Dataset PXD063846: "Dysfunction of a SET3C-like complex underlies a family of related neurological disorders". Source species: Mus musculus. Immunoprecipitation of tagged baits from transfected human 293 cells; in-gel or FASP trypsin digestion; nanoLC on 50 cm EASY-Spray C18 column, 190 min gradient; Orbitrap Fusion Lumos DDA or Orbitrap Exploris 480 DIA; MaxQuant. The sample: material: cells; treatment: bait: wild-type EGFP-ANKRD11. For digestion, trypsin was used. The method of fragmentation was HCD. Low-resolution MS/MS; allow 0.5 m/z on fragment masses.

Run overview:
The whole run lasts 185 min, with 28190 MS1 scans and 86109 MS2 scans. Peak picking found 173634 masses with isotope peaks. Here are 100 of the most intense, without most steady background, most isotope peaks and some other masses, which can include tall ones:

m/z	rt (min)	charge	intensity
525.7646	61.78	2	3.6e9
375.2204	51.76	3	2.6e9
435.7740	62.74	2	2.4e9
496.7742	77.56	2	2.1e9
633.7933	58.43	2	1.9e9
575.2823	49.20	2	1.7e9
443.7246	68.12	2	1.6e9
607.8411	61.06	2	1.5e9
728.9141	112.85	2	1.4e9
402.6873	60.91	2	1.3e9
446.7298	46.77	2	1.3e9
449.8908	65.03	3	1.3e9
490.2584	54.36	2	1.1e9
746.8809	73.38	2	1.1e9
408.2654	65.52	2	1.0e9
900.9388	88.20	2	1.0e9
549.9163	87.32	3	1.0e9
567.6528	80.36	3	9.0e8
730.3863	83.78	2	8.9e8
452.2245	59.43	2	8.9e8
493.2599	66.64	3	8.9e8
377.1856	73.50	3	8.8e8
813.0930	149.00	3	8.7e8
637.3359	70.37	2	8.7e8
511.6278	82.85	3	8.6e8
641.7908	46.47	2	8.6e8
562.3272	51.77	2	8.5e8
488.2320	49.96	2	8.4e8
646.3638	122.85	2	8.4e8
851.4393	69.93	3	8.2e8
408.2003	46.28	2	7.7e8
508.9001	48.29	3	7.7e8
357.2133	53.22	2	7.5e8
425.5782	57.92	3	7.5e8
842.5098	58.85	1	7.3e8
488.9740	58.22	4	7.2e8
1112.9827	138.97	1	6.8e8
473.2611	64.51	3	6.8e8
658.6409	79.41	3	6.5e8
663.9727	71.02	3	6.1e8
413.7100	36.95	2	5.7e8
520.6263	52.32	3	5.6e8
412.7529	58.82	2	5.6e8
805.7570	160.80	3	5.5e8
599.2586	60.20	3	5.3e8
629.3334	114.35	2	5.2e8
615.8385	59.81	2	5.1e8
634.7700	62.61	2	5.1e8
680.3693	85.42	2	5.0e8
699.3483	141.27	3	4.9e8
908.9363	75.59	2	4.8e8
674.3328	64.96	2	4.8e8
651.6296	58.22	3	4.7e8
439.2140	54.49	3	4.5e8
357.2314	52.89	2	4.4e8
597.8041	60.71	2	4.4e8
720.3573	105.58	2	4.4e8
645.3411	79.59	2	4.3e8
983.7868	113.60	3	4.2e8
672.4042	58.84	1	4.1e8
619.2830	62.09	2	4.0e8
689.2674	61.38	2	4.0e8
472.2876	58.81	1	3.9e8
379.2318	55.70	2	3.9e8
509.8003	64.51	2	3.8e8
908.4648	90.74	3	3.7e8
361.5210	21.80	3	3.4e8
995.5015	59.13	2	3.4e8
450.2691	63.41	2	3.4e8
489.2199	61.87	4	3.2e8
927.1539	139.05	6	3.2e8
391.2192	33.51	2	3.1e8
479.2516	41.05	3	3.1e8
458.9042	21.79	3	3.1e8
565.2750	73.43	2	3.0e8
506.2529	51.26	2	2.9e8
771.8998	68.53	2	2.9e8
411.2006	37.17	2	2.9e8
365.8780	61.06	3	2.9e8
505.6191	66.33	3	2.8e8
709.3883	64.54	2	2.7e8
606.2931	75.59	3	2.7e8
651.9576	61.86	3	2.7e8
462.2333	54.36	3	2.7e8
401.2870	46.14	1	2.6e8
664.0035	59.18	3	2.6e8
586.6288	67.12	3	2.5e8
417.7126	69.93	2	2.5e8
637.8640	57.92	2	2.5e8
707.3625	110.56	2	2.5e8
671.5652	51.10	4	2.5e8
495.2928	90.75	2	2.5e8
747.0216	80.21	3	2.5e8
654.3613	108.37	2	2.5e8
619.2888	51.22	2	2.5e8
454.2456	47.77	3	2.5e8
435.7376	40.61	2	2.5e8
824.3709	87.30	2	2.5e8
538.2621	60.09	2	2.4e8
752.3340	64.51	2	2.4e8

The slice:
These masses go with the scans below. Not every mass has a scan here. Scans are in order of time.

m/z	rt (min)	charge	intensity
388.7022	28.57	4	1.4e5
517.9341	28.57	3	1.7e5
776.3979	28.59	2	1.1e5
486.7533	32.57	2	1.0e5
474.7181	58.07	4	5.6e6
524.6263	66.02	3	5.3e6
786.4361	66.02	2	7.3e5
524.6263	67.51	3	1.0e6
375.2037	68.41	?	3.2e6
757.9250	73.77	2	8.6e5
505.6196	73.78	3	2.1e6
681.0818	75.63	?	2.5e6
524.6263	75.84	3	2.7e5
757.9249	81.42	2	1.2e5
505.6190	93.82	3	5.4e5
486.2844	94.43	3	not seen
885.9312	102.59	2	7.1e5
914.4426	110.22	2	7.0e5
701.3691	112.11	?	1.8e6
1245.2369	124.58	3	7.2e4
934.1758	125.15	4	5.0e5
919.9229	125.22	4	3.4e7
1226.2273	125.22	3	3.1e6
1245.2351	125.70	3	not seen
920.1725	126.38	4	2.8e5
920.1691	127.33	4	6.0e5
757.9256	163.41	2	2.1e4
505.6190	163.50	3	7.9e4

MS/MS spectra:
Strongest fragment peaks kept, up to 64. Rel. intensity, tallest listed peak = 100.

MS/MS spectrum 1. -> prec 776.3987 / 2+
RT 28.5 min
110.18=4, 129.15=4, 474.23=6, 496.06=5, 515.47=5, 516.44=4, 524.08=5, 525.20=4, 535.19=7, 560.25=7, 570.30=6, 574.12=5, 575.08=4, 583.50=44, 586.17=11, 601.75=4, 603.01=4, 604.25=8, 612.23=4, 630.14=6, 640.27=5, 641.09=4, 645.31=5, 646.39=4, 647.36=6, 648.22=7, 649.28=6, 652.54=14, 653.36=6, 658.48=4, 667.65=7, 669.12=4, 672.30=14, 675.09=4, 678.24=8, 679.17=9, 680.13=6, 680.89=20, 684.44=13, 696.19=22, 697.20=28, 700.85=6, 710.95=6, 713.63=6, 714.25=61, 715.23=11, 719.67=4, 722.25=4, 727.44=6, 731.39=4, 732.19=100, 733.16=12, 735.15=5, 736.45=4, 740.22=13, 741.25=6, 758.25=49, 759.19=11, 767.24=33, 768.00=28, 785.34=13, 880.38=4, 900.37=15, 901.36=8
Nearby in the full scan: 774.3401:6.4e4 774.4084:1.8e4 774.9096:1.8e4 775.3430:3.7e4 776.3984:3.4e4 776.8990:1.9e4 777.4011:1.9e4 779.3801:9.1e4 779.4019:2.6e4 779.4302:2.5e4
Labelled peaks: 535.19 (y5); 672.30 (y6 +H); 785.34 (y7 +I); 900.37 (y8 +D); 583.50 (y10++ +HK); 684.44 (y12++ +SD); 524.08 (b5); 880.38 (b8 +KDI); 901.36 (y8 iso1)
Likeliest peptide: LASDHKDIHSSVSR [confident]

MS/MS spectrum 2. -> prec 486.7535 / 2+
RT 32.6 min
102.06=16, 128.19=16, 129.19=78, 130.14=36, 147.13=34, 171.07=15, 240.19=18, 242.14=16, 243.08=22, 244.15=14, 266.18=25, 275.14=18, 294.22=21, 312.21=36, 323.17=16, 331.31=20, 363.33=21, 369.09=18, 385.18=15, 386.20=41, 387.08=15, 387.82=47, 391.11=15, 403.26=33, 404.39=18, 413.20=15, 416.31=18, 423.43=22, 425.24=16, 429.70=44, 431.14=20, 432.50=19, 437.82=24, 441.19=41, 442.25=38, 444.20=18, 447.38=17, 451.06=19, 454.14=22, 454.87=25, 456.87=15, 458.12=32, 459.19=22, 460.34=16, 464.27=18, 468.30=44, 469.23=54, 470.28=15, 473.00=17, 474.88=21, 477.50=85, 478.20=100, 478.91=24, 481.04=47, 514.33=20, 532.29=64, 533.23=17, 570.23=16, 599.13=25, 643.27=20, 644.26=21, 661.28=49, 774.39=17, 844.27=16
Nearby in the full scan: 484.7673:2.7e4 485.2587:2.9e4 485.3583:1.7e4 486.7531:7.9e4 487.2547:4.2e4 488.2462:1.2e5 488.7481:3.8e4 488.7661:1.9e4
Labelled peaks: 147.13 (y1 +K); 275.14 (y2 +K); 403.26 (y3 +Q); 532.29 (y4 +E); 661.28 (y5 +E); 331.31 (y5++); 774.39 (y6 +L); 387.82 (y6++); 312.21 (b3 +[-17.0265]-QSL); 441.19 (b4 +E); 570.23 (b5 +E); 129.19 (y1-H2O); 514.33 (y4-H2O); 294.22 (b3-H2O); 171.07 (a2); 478.20 (p-H2O++); 533.23 (y4 iso1)
Likeliest peptide: [-17.0265]-QSLEEQKK [confident]

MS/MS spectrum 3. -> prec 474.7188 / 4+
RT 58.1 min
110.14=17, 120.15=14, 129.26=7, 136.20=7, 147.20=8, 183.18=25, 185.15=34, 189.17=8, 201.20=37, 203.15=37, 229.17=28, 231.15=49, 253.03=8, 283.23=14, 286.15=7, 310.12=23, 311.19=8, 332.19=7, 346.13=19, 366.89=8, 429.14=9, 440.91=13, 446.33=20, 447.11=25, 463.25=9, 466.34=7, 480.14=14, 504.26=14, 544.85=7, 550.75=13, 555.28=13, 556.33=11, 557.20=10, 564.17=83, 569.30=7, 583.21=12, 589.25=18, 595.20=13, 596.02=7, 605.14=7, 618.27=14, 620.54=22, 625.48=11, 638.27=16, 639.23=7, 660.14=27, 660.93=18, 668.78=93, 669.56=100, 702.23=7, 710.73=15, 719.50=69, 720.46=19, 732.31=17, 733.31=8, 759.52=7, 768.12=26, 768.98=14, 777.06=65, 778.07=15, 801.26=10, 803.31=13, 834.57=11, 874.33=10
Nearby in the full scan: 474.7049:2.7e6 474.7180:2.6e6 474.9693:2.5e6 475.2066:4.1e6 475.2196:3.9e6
Labelled peaks: 147.20 (y1 +K); 310.12 (y2 +Y); 447.11 (y3 +H); 504.26 (y4 +G); 618.27 (y5 +N); 732.31 (y6 +N); 366.89 (y6++); 803.31 (y7 +A); 874.33 (y8 +A); 564.17 (y10++ +HD); 620.54 (y11++ +L); 668.78 (y12++ +P); 719.50 (y13++ +T); 480.14 (y13+++); 777.06 (y14++ +D); 834.57 (y15++ +D); 595.20 (y16+++ +D); 229.17 (b2 +LD); 583.21 (b11++); 201.20 (a2); 110.14 (imm(H)); 136.20 (imm(Y)); 733.31 (y6 iso1)
Likeliest peptide: LDDDTPLHDAANNGHYK [confident]

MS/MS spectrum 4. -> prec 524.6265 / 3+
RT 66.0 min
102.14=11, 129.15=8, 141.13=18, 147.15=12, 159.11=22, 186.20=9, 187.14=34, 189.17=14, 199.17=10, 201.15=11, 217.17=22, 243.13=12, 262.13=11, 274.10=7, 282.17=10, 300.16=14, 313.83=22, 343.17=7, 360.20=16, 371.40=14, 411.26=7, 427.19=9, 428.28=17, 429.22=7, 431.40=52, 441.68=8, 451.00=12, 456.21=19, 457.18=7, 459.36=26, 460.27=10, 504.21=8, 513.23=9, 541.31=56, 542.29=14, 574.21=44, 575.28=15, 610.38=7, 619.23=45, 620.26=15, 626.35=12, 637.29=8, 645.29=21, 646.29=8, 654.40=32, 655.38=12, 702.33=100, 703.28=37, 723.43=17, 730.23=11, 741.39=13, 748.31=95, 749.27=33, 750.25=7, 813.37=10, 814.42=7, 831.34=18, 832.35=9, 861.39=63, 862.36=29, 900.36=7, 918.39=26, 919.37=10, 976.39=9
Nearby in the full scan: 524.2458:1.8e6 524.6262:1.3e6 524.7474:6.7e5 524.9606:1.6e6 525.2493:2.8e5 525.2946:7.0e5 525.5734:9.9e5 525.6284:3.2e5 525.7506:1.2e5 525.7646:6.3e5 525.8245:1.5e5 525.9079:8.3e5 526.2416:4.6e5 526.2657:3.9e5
Labelled peaks: 147.15 (y1 +K); 360.20 (y3 +NV); 459.36 (y4 +V); 574.21 (y5 +D); 645.29 (y6 +A); 702.33 (y7 +G); 831.34 (y8 +E); 918.39 (y9 +S); 428.28 (b3 +[+57.0215]-IKE); 541.31 (b4 +L); 654.40 (b5 +I); 741.39 (b6 +S); 371.40 (b6++); 129.15 (y1-H2O); 813.37 (y8-H2O); 900.36 (y9-H2O); 282.17 (b2-NH3); 411.26 (b3-NH3); 723.43 (b6-H2O); 626.35 (a5); 637.29 (y12++ or b5-NH3); 460.27 (y4 iso1); 542.29 (b4 iso1); 575.28 (y5 iso1); 646.29 (y6 iso1); 655.38 (b5 iso1); 703.28 (y7 iso1); 832.35 (y8 iso1); 919.37 (y9 iso1)
Likeliest peptide: [+57.0215]-IKELISEGADVNVK [tentative]; IK[+57.0215]ELISEGADVNVK [doubtful]

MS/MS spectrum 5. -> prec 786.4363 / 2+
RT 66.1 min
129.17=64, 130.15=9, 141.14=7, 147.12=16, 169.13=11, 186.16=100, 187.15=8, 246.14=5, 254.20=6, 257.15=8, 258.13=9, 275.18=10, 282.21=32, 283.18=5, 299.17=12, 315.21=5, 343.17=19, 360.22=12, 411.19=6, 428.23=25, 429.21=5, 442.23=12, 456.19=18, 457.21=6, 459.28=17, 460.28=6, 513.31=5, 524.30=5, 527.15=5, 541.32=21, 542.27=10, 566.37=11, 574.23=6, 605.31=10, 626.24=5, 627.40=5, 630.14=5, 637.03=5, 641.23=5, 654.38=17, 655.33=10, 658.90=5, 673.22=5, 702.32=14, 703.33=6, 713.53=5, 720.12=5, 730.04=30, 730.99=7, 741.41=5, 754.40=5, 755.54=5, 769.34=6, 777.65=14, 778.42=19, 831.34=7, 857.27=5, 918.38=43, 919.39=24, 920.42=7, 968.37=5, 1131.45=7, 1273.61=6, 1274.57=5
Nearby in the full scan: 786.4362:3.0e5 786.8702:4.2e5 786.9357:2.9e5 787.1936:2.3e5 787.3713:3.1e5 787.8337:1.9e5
Labelled peaks: 147.12 (y1 +K); 246.14 (y2 +V); 360.22 (y3 +N); 459.28 (y4 +V); 574.23 (y5 +D); 702.32 (y7 +GA); 831.34 (y8 +E); 918.38 (y9 +S); 1273.61 (y12 +ELI); 730.04 (y13++ +K[+57.0215]); 299.17 (b2 +IK[+57.0215]); 428.23 (b3 +E); 541.32 (b4 +L); 654.38 (b5 +I); 741.41 (b6 +S); 129.17 (y1-H2O); 343.17 (y3-NH3); 442.23 (y4-NH3); 282.21 (b2-NH3); 411.19 (b3-NH3); 524.30 (b4-NH3); 513.31 (a4); 777.65 (p-H2O++); 429.21 (b3 iso1); 460.28 (y4 iso1); 542.27 (b4 iso1); 703.33 (y7 iso1); 919.39 (y9 iso1); 1274.57 (y12 iso1)
Likeliest peptide: IK[+57.0215]ELISEGADVNVK [leaning]; [+57.0215]-IKELISEGADVNVK [doubtful]

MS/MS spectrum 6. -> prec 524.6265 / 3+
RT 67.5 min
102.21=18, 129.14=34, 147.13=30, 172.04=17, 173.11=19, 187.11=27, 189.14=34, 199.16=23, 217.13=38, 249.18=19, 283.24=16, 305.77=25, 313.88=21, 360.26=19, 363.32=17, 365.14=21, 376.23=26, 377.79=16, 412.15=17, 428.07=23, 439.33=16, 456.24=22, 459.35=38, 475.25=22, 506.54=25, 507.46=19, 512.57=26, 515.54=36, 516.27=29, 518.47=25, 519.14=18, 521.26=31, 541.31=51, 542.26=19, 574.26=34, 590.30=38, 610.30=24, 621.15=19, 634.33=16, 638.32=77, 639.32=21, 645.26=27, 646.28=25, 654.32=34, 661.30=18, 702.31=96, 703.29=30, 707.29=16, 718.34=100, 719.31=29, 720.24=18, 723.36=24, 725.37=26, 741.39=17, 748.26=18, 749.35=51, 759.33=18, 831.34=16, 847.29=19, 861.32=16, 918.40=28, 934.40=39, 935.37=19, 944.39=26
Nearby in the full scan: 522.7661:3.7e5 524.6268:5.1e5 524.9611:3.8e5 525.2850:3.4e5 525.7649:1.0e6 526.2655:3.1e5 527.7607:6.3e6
Labelled peaks: 147.13 (y1 +K); 360.26 (y3 +NV); 459.35 (y4 +V); 574.26 (y5 +D); 645.26 (y6 +A); 702.31 (y7 +G); 831.34 (y8 +E); 918.40 (y9 +S); 516.27 (y10++ +I); 541.31 (b4); 654.32 (b5 +I); 741.39 (b6 +S); 129.14 (y1-H2O); 723.36 (b6-H2O); 542.26 (b4 iso1); 703.29 (y7 iso1)
Likeliest peptide: [+57.0215]-IKELISEGADVNVK [tentative]; IK[+57.0215]ELISEGADVNVK [doubtful]

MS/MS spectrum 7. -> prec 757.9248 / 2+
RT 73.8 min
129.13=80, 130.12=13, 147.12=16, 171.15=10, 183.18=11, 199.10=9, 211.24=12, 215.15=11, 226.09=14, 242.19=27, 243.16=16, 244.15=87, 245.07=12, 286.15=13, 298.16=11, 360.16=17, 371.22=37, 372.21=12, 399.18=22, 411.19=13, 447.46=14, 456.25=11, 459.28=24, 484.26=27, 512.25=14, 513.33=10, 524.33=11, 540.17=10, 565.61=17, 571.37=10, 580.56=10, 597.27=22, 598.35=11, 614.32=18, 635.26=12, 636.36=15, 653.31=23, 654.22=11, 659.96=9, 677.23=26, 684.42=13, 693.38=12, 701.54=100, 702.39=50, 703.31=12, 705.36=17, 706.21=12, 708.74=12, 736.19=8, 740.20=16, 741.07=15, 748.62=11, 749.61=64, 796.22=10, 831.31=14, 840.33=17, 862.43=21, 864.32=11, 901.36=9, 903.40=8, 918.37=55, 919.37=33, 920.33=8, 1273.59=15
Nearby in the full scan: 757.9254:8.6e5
Labelled peaks: 147.12 (y1 +K); 360.16 (y3 +NV); 459.28 (y4 +V); 702.39 (y7 +GAD); 831.31 (y8 +E); 918.37 (y9 +S); 1273.59 (y12 +ELI); 701.54 (y13++ +K); 242.19 (b2 +IK); 371.22 (b3 +E); 484.26 (b4 +L); 597.27 (b5 +I); 684.42 (b6 +S); 129.13 (y1-H2O); 456.25 (a4); 372.21 (b3 iso1); 598.35 (b5 iso1); 703.31 (y7 iso1); 919.37 (y9 iso1)
Likeliest peptide: IKELISEGADVNVK [confident]

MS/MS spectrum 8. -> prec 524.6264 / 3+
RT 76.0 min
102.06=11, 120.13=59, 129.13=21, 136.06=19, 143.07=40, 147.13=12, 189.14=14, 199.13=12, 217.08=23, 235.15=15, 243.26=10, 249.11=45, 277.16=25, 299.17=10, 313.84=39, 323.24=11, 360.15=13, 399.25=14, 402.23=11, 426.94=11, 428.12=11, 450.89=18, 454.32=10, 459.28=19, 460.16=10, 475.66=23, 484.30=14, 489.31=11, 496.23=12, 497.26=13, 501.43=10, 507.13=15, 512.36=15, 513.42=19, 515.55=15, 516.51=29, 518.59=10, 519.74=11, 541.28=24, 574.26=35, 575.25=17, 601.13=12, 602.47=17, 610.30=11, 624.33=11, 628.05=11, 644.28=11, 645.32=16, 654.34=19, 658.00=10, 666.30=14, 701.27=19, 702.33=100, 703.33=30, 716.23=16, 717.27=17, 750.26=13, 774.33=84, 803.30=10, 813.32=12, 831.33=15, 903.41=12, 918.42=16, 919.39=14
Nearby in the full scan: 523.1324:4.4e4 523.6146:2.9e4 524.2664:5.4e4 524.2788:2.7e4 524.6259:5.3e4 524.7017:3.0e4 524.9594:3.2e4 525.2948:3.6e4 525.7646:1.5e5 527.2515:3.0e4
Compared with scan 7, the neutral mass is about 57.02 Da heavier. The peaks in common include scan 7's y1, y3, y4, y7, y8, y9 and y13++. Moved by the same mass: scan 7's b2 to 299.17, b3 to 428.12, b4 to 541.28, b5 to 654.34.
Labelled peaks: 147.13 (y1 +K); 360.15 (y3 +NV); 459.28 (y4 +V); 574.26 (y5 +D); 645.32 (y6 +A); 323.24 (y6++); 702.33 (y7 +G); 831.33 (y8 +E); 918.42 (y9 +S); 516.51 (y10++ +I); 701.27 (y13++ +KEL); 299.17 (b2 +[+57.0215]-IK); 428.12 (b3 +E); 541.28 (b4 +L); 654.34 (b5 +I); 143.07 (a1); 518.59 (p-H2O+++); 575.25 (y5 iso1); 703.33 (y7 iso1)
Likeliest peptide: [+57.0215]-IKELISEGADVNVK [tentative]; IK[+57.0215]ELISEGADVNVK [doubtful]

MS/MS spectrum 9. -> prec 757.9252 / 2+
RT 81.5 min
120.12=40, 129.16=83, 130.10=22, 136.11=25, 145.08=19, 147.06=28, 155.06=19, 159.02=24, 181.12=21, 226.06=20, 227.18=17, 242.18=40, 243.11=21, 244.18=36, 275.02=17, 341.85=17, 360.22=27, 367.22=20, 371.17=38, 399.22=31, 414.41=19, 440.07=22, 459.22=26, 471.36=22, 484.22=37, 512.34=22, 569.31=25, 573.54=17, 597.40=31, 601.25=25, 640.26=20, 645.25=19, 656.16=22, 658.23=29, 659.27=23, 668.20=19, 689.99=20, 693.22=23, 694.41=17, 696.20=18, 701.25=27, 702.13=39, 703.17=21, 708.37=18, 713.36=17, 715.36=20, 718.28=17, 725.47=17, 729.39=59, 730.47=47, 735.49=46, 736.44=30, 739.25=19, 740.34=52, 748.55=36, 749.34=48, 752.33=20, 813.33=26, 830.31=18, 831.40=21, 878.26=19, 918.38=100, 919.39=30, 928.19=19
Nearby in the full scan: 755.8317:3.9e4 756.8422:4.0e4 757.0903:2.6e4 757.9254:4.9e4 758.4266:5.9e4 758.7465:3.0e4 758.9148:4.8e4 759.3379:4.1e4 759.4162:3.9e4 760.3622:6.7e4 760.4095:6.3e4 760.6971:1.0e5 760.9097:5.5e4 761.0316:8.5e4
Same precursor as scan 7, but 8 min later. Shared peaks include scan 7's b4, b5, y1, y3, y4, y7, y8 and y9.
Labelled peaks: 147.06 (y1 +K); 360.22 (y3 +NV); 459.22 (y4 +V); 645.25 (y6 +AD); 702.13 (y7 +G); 831.40 (y8 +E); 918.38 (y9 +S); 242.18 (b2 +IK); 371.17 (b3 +E); 484.22 (b4 +L); 597.40 (b5 +I); 569.31 (a5); 813.33 (b7 or y8-H2O); 749.34 (p-H2O++); 703.17 (y7 iso1); 919.39 (y9 iso1)
Likeliest peptide: IKELISEGADVNVK [confident]

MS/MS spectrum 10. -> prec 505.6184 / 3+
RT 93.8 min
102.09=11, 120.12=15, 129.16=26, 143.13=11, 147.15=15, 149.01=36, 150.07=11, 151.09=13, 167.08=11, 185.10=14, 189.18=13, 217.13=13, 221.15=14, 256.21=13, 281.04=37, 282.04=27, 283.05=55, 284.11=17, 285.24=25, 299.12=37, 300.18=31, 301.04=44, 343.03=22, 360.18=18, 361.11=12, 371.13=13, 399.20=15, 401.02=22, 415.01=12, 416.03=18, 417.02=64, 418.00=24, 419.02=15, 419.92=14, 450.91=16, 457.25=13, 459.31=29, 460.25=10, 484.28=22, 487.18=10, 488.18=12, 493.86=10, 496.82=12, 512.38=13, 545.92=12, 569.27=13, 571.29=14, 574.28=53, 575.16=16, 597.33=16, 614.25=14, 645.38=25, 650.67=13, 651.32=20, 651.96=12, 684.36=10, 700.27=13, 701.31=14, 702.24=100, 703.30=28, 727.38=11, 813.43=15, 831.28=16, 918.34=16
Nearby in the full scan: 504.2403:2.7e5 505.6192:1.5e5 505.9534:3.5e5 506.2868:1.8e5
Same neutral mass as scan 7, at another charge, but 20 min later. The peaks in common include scan 7's b5, b6, y1, y3, y4, y7, y9 and y13++.
Labelled peaks: 147.15 (y1 +K); 360.18 (y3 +NV); 459.31 (y4 +V); 574.28 (y5 +D); 645.38 (y6 +A); 702.24 (y7 +G); 918.34 (y9 +SE); 701.31 (y13++); 371.13 (b3 +IKE); 484.28 (b4 +L); 597.33 (b5 +I); 299.12 (b5++); 684.36 (b6 +S); 813.43 (b7 +E); 460.25 (y4 iso1); 575.16 (y5 iso1); 703.30 (y7 iso1)
Likeliest peptide: IKELISEGADVNVK [confident]

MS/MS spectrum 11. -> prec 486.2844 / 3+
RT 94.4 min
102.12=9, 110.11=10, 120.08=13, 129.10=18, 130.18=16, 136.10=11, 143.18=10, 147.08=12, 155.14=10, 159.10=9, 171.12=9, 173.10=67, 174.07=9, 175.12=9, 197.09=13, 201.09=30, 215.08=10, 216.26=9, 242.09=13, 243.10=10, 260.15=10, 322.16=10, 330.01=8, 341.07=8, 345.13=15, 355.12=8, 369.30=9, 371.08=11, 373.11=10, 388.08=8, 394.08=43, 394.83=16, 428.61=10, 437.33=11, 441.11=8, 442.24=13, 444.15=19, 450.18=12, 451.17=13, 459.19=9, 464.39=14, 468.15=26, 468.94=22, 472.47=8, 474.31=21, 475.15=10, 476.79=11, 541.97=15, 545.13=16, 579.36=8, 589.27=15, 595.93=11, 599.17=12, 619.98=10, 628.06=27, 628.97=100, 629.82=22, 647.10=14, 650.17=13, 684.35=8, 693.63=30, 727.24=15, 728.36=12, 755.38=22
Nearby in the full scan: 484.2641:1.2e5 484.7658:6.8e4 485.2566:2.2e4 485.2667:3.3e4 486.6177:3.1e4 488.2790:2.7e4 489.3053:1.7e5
Labelled peaks: 147.08 (y1 +K); 260.15 (y2 +L); 373.11 (y3 +I); 474.31 (y4 +T); 589.27 (y5 +D); 579.36 (y10++); 628.97 (y11++ +V); 693.63 (y12++ +E); 201.09 (b2 +AE); 755.38 (b7); 173.10 (a2)
Likeliest peptide: AEVRLEGIDTILK [confident]

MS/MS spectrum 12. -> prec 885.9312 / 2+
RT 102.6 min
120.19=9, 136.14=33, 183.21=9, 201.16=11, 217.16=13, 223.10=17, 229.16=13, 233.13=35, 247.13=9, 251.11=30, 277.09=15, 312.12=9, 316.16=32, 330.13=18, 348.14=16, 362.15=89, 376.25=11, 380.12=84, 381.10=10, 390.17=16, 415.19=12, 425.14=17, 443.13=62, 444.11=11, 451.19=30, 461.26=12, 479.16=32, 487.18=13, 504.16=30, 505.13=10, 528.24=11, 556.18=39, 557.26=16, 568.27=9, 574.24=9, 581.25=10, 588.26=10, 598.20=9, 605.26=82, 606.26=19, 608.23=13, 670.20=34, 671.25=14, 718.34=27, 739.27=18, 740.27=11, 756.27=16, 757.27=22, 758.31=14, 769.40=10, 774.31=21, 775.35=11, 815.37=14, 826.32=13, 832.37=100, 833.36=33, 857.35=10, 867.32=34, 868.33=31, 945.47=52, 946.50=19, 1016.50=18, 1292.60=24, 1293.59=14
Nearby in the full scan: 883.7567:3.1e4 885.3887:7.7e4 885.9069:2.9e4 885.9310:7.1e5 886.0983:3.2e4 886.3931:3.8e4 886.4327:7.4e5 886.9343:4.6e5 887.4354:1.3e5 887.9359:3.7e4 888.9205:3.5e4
Labelled peaks: 390.17 (y3 +NEK); 504.16 (y4 +N); 605.26 (y5 +T); 718.34 (y6 +I); 832.37 (y7 +N); 945.47 (y8 +I); 1016.50 (y9 +A); 1292.60 (y11 +FE); 251.11 (b2 +YS); 380.12 (b3 +E); 479.16 (b4 +V); 826.32 (b7 +FEA); 487.18 (y4-NH3); 588.26 (y5-NH3); 815.37 (y7-NH3); 233.13 (b2-H2O); 362.15 (b3-H2O); 461.26 (b4-H2O); 608.23 (b5-H2O); 223.10 (a2); 451.19 (a4); 598.20 (a5); 120.19 (imm(F)); 381.10 (b3 iso1); 505.13 (y4 iso1); 606.26 (y5 iso1); 833.36 (y7 iso1); 946.50 (y8 iso1); 1293.59 (y11 iso1)
Likeliest peptide: YSEVFEAINITNNEK [confident]

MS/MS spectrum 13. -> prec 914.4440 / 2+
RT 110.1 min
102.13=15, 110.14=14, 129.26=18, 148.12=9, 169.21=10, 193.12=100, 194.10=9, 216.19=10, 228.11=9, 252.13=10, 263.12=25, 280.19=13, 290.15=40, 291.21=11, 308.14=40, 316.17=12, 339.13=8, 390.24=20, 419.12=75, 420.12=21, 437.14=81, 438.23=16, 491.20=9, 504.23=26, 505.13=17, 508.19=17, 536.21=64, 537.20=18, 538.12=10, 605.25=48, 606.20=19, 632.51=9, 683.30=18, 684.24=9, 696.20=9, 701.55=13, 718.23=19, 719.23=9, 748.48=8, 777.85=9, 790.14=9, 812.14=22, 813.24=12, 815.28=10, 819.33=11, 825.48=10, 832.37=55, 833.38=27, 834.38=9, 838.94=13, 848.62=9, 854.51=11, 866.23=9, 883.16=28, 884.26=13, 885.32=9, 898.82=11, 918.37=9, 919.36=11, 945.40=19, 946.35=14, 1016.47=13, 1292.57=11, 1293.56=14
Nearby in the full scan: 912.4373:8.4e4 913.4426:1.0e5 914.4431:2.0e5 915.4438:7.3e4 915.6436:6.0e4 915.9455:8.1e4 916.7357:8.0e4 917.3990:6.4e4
Relative to scan 12, the neutral mass is about 57.03 Da heavier. Recurring here: that scan's y3, y4, y5, y6, y7, y8, y9 and y11. Shifted by that mass: that scan's b2 to 308.14, b3 to 437.14, b4 to 536.21.
Labelled peaks: 390.24 (y3 +NEK); 504.23 (y4 +N); 605.25 (y5 +T); 718.23 (y6 +I); 832.37 (y7 +N); 945.40 (y8 +I); 1016.47 (y9 +A); 1292.57 (y11 +FE); 308.14 (b2 +[+57.0215]-YS); 437.14 (b3 +E); 536.21 (b4 +V); 683.30 (b5 +F); 290.15 (b2-H2O); 419.12 (b3-H2O); 193.12 (a1); 280.19 (a2); 508.19 (a4); 420.12 (b3-H2O iso1); 438.23 (b3 iso1); 537.20 (b4 iso1); 606.20 (y5 iso1); 684.24 (b5 iso1); 719.23 (y6 iso1); 833.38 (y7 iso1); 946.35 (y8 iso1)
Likeliest peptide: [+57.0215]-YSEVFEAINITNNEK [leaning]

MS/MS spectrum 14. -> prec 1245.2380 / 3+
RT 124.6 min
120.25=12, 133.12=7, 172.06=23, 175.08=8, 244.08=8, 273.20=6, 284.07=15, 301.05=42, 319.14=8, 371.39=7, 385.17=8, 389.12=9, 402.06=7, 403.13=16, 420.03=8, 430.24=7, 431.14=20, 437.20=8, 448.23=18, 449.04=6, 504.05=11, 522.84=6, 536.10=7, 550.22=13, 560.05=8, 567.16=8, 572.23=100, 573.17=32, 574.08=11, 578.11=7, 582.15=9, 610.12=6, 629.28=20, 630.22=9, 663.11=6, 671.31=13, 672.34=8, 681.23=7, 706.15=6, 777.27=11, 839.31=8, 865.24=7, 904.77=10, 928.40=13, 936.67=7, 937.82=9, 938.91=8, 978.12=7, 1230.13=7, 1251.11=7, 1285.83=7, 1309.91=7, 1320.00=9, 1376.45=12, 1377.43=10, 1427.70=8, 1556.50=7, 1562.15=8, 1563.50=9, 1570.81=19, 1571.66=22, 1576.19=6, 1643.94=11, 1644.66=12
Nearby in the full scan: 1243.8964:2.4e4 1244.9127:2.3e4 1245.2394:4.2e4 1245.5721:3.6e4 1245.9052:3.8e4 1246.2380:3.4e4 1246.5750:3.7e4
Labelled peaks: -
Likeliest peptide: unassigned

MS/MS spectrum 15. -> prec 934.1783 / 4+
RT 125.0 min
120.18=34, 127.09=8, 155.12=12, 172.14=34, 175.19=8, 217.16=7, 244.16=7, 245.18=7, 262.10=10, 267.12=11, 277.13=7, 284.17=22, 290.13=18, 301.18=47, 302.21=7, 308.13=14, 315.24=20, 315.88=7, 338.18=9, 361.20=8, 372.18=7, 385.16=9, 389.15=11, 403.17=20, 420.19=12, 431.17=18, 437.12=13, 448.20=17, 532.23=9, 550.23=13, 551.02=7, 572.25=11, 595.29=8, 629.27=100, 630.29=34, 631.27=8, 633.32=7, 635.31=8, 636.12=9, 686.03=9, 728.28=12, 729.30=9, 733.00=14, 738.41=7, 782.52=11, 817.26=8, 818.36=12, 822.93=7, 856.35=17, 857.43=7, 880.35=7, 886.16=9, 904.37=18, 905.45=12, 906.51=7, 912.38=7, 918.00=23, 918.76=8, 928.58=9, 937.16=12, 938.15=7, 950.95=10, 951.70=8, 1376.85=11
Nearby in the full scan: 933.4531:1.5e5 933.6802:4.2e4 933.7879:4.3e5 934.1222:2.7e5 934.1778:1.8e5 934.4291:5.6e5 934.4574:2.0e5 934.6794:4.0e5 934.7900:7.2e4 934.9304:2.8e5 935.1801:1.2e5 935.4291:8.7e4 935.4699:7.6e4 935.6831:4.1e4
Labelled peaks: 175.19 (y1 +R); 338.18 (y2 +Y); 532.23 (y3 +H[+57.0215]); 629.27 (y4 +P); 315.24 (y4++); 728.28 (y5 +V); 856.35 (y6 +Q); 635.31 (y10++); 686.03 (y11++ +T); 937.16 (y15++); 918.00 (y22+++); 950.95 (y23+++ +V); 172.14 (b2 +GN); 301.18 (b3 +E); 448.20 (b4 +F); 595.29 (b5 +F); 155.12 (b2-NH3); 284.17 (b3-NH3); 431.17 (b4-NH3); 420.19 (a4); 120.18 (imm(F)); 630.29 (y4 iso1); 857.43 (y6 iso1)
Likeliest peptide: GNEFFC[+57.0215]EVDEDYIQDKFNLTGLNEQVPH[+57.0215]YR [fairly confident]

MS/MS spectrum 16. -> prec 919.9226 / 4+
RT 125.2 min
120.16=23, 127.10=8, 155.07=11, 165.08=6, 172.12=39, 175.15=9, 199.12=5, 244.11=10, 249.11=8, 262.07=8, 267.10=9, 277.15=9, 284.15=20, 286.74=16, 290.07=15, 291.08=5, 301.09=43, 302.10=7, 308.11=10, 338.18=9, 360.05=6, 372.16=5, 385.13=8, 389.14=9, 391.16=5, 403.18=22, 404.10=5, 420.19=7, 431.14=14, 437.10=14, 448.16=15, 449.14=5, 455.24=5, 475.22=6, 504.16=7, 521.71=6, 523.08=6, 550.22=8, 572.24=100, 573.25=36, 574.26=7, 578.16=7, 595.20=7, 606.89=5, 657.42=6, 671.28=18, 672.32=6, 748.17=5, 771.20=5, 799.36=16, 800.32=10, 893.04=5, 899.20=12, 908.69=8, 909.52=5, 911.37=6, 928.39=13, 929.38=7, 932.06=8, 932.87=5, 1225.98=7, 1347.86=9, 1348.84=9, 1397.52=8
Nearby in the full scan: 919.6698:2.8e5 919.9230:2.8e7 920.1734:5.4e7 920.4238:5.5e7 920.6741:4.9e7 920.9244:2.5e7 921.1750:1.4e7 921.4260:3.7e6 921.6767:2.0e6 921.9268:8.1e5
Relative to scan 15, the neutral mass is about 57.02 Da lighter. The peaks in common include that scan's b2, b3, b4, b5, y1 and y2. Shifted by that mass, divided by the ion's charge: scan 15's y3 to 475.22, y4 to 572.24, y4++ to 286.74, y5 to 671.28, y6 to 799.36.
Labelled peaks: 175.15 (y1 +R); 338.18 (y2 +Y); 475.22 (y3 +H); 572.24 (y4 +P); 286.74 (y4++); 671.28 (y5 +V); 799.36 (y6 +Q); 928.39 (y7 +E); 521.71 (y8++ +N); 606.89 (y10++ +GL); 657.42 (y11++ +T); 908.69 (y15++); 1347.86 (y22++); 1397.52 (y23++ +V); 172.12 (b2 +GN); 301.09 (b3 +E); 448.16 (b4 +F); 595.20 (b5 +F); 911.37 (y7-NH3); 155.07 (b2-NH3); 284.15 (b3-NH3); 431.14 (b4-NH3); 420.19 (a4); 120.16 (imm(F)); 449.14 (b4 iso1); 573.25 (y4 iso1); 672.32 (y5 iso1); 800.32 (y6 iso1); 929.38 (y7 iso1)
Likeliest peptide: GNEFFC[+57.0215]EVDEDYIQDKFNLTGLNEQVPHYR [confident]

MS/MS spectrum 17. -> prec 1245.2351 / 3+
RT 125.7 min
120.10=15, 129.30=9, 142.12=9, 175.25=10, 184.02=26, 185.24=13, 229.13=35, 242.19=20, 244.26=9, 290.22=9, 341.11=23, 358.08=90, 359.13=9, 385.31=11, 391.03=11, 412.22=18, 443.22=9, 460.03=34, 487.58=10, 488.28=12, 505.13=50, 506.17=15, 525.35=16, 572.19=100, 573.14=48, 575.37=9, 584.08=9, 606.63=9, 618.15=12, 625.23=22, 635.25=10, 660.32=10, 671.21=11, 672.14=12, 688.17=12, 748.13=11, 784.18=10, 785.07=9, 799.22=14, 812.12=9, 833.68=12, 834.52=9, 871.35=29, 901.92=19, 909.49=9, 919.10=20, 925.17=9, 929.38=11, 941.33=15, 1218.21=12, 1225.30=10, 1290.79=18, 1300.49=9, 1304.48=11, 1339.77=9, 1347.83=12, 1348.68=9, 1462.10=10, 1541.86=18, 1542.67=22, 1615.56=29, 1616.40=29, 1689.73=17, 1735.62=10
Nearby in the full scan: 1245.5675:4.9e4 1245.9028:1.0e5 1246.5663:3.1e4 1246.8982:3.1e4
Labelled peaks: 572.19 (y4); 671.21 (y5 +V); 799.22 (y6 +Q); 1347.83 (y22++); 1462.10 (y24++ +EV); 1541.86 (y25++ +C[+57.0215]); 1615.56 (y26++ +F); 229.13 (b2 +[+57.0215]-GN); 358.08 (b3 +E); 505.13 (b4 +F); 941.33 (b7 +FC[+57.0215]E); 341.11 (b3-NH3); 635.25 (b5-NH3); 1689.73 (b28-H2O++); 120.10 (imm(F)); 359.13 (b3 iso1); 506.17 (b4 iso1); 573.14 (y4 iso1)
Likeliest peptide: [+57.0215]-GNEFFC[+57.0215]EVDEDYIQDKFNLTGLNEQVPHYR [tentative]

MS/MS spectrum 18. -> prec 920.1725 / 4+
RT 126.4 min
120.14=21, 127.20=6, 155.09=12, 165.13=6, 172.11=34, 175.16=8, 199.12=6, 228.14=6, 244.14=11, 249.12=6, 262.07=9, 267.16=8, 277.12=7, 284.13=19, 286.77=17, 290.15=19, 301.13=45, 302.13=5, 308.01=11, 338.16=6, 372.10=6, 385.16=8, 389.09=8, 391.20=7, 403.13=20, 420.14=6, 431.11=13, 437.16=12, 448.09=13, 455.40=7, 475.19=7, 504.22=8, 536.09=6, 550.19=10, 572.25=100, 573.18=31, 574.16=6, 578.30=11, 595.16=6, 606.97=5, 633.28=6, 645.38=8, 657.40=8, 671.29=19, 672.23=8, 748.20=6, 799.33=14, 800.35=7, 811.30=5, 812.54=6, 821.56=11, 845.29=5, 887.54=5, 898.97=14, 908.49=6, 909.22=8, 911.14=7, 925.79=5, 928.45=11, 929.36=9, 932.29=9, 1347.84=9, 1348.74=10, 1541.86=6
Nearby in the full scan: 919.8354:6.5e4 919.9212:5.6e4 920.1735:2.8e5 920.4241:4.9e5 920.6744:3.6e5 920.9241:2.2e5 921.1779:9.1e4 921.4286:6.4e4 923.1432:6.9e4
Labelled peaks: 175.16 (y1 +R); 338.16 (y2 +Y); 475.19 (y3 +H); 572.25 (y4 +P); 286.77 (y4++); 671.29 (y5 +V); 799.33 (y6 +Q); 928.45 (y7 +E); 606.97 (y10++ +GLN); 657.40 (y11++ +T); 908.49 (y15++); 1347.84 (y22++); 898.97 (y22+++); 1541.86 (y25++ +C[+57.0215]EV); 172.11 (b2 +GN); 301.13 (b3 +E); 448.09 (b4 +F); 595.16 (b5 +F); 155.09 (b2-NH3); 284.13 (b3-NH3); 431.11 (b4-NH3); 420.14 (a4); 578.30 (y9++ or b5-NH3); 120.14 (imm(F)); 573.18 (y4 iso1); 672.23 (y5 iso1); 800.35 (y6 iso1)
Likeliest peptide: GNEFFC[+57.0215]EVDEDYIQDKFNLTGLNEQVPHYR picked at isotope +1 [fairly confident]

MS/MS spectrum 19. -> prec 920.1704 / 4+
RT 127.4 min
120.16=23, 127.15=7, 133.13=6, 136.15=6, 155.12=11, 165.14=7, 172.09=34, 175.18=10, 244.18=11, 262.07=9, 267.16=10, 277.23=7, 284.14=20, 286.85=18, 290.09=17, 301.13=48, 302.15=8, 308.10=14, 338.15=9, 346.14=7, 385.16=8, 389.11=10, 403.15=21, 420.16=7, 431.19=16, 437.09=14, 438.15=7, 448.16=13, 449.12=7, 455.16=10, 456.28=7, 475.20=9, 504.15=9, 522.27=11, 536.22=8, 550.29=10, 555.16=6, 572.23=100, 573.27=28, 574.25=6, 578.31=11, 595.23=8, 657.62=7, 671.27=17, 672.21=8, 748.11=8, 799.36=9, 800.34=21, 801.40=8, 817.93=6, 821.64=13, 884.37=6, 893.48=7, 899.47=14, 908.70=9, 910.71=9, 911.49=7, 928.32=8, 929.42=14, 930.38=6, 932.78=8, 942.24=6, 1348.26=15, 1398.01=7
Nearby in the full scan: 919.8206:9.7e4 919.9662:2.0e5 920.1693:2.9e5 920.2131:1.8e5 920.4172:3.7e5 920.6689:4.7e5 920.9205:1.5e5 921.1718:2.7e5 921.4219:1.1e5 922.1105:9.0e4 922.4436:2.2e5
Labelled peaks: 175.18 (y1 +R); 338.15 (y2 +Y); 475.20 (y3 +H); 572.23 (y4 +P); 286.85 (y4++); 671.27 (y5 +V); 800.34 (y6 +Q[+0.9840]); 929.42 (y7 +E); 522.27 (y8++ +N); 817.93 (y20+++); 1348.26 (y22++ +DE); 172.09 (b2 +GN); 301.13 (b3 +E); 448.16 (b4 +F); 595.23 (b5 +F); 884.37 (b7 +C[+57.0215]E); 555.16 (y4-NH3); 155.12 (b2-NH3); 284.14 (b3-NH3); 431.19 (b4-NH3); 420.16 (a4); 120.16 (imm(F)); 136.15 (imm(Y)); 573.27 (y4 iso1); 672.21 (y5 iso1); 801.40 (y6 iso1); 930.38 (y7 iso1)
Likeliest peptide: GNEFFC[+57.0215]EVDEDYIQDKFNLTGLNEQ[+0.9840]VPHYR [tentative]; GNEFFC[+57.0215]EVDEDYIQDKFNLTGLN[+0.9840]EQVPHYR [doubtful]; GNEFFC[+57.0215]EVDEDYIQDKFN[+0.9840]LTGLNEQVPHYR [doubtful]; GNEFFC[+57.0215]EVDEDYIQDKFNLTGLNEQVPHYR picked at isotope +1 [doubtful]

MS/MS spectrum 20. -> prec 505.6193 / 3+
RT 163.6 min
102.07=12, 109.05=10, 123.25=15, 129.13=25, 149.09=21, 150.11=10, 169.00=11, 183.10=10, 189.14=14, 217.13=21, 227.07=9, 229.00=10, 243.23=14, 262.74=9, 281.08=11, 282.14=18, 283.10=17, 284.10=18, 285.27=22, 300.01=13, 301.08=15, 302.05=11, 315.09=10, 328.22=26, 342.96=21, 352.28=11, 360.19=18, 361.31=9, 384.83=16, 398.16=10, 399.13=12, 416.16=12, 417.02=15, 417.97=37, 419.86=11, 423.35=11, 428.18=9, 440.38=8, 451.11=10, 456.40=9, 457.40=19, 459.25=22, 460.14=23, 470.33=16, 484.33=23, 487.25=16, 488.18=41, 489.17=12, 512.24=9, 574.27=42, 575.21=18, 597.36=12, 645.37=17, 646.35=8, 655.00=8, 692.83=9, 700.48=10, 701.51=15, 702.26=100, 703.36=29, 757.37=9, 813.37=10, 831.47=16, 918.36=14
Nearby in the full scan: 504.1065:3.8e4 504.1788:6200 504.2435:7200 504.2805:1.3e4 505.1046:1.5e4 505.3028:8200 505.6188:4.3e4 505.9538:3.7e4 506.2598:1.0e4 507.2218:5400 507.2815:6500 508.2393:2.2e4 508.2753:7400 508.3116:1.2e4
The same neutral mass as scan 9, in a different charge state, but 82 min later. Recurring here: that scan's b4, b5, y3, y4, y6, y7, y8 and y9.
Labelled peaks: 360.19 (y3 +NVK); 459.25 (y4 +V); 574.27 (y5 +D); 645.37 (y6 +A); 702.26 (y7 +G); 831.47 (y8 +E); 416.16 (y8++); 918.36 (y9 +S); 701.51 (y13++); 484.33 (b4); 597.36 (b5 +I); 813.37 (b7 or y8-H2O); 575.21 (y5 iso1); 646.35 (y6 iso1); 703.36 (y7 iso1)
Likeliest peptide: IKELISEGADVNVK [confident]

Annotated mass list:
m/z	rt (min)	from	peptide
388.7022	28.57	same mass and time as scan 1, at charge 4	LASDHKDIHSSVSR
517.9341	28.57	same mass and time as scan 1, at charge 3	LASDHKDIHSSVSR
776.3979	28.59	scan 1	LASDHKDIHSSVSR
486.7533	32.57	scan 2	[-17.0265]-QSLEEQKK
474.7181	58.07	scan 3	LDDDTPLHDAANNGHYK
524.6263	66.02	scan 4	[+57.0215]-IKELISEGADVNVK (only a guess)
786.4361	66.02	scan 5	IK[+57.0215]ELISEGADVNVK (uncertain)
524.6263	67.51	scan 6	[+57.0215]-IKELISEGADVNVK (only a guess)
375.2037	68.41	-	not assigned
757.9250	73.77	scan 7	IKELISEGADVNVK
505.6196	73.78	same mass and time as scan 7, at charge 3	IKELISEGADVNVK
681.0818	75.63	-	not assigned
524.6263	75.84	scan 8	[+57.0215]-IKELISEGADVNVK (site uncertain)
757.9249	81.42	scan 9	IKELISEGADVNVK
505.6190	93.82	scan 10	IKELISEGADVNVK
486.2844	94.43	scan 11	AEVRLEGIDTILK
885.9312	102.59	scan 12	YSEVFEAINITNNEK
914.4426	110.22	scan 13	[+57.0215]-YSEVFEAINITNNEK (uncertain)
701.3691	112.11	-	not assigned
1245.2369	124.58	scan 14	not assigned
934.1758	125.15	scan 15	GNEFFC[+57.0215]EVDEDYIQDKFNLTGLNEQVPH[+57.0215]YR
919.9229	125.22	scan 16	GNEFFC[+57.0215]EVDEDYIQDKFNLTGLNEQVPHYR
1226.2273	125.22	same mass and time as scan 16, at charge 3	GNEFFC[+57.0215]EVDEDYIQDKFNLTGLNEQVPHYR
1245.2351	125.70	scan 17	[+57.0215]-GNEFFC[+57.0215]EVDEDYIQDKFNLTGLNEQVPHYR (only a guess)
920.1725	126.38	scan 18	GNEFFC[+57.0215]EVDEDYIQDKFNLTGLNEQVPHYR picked at isotope +1
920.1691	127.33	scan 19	GNEFFC[+57.0215]EVDEDYIQDKFNLTGLNEQ[+0.9840]VPHYR (modification uncertain)
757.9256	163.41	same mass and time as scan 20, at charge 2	IKELISEGADVNVK
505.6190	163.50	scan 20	IKELISEGADVNVK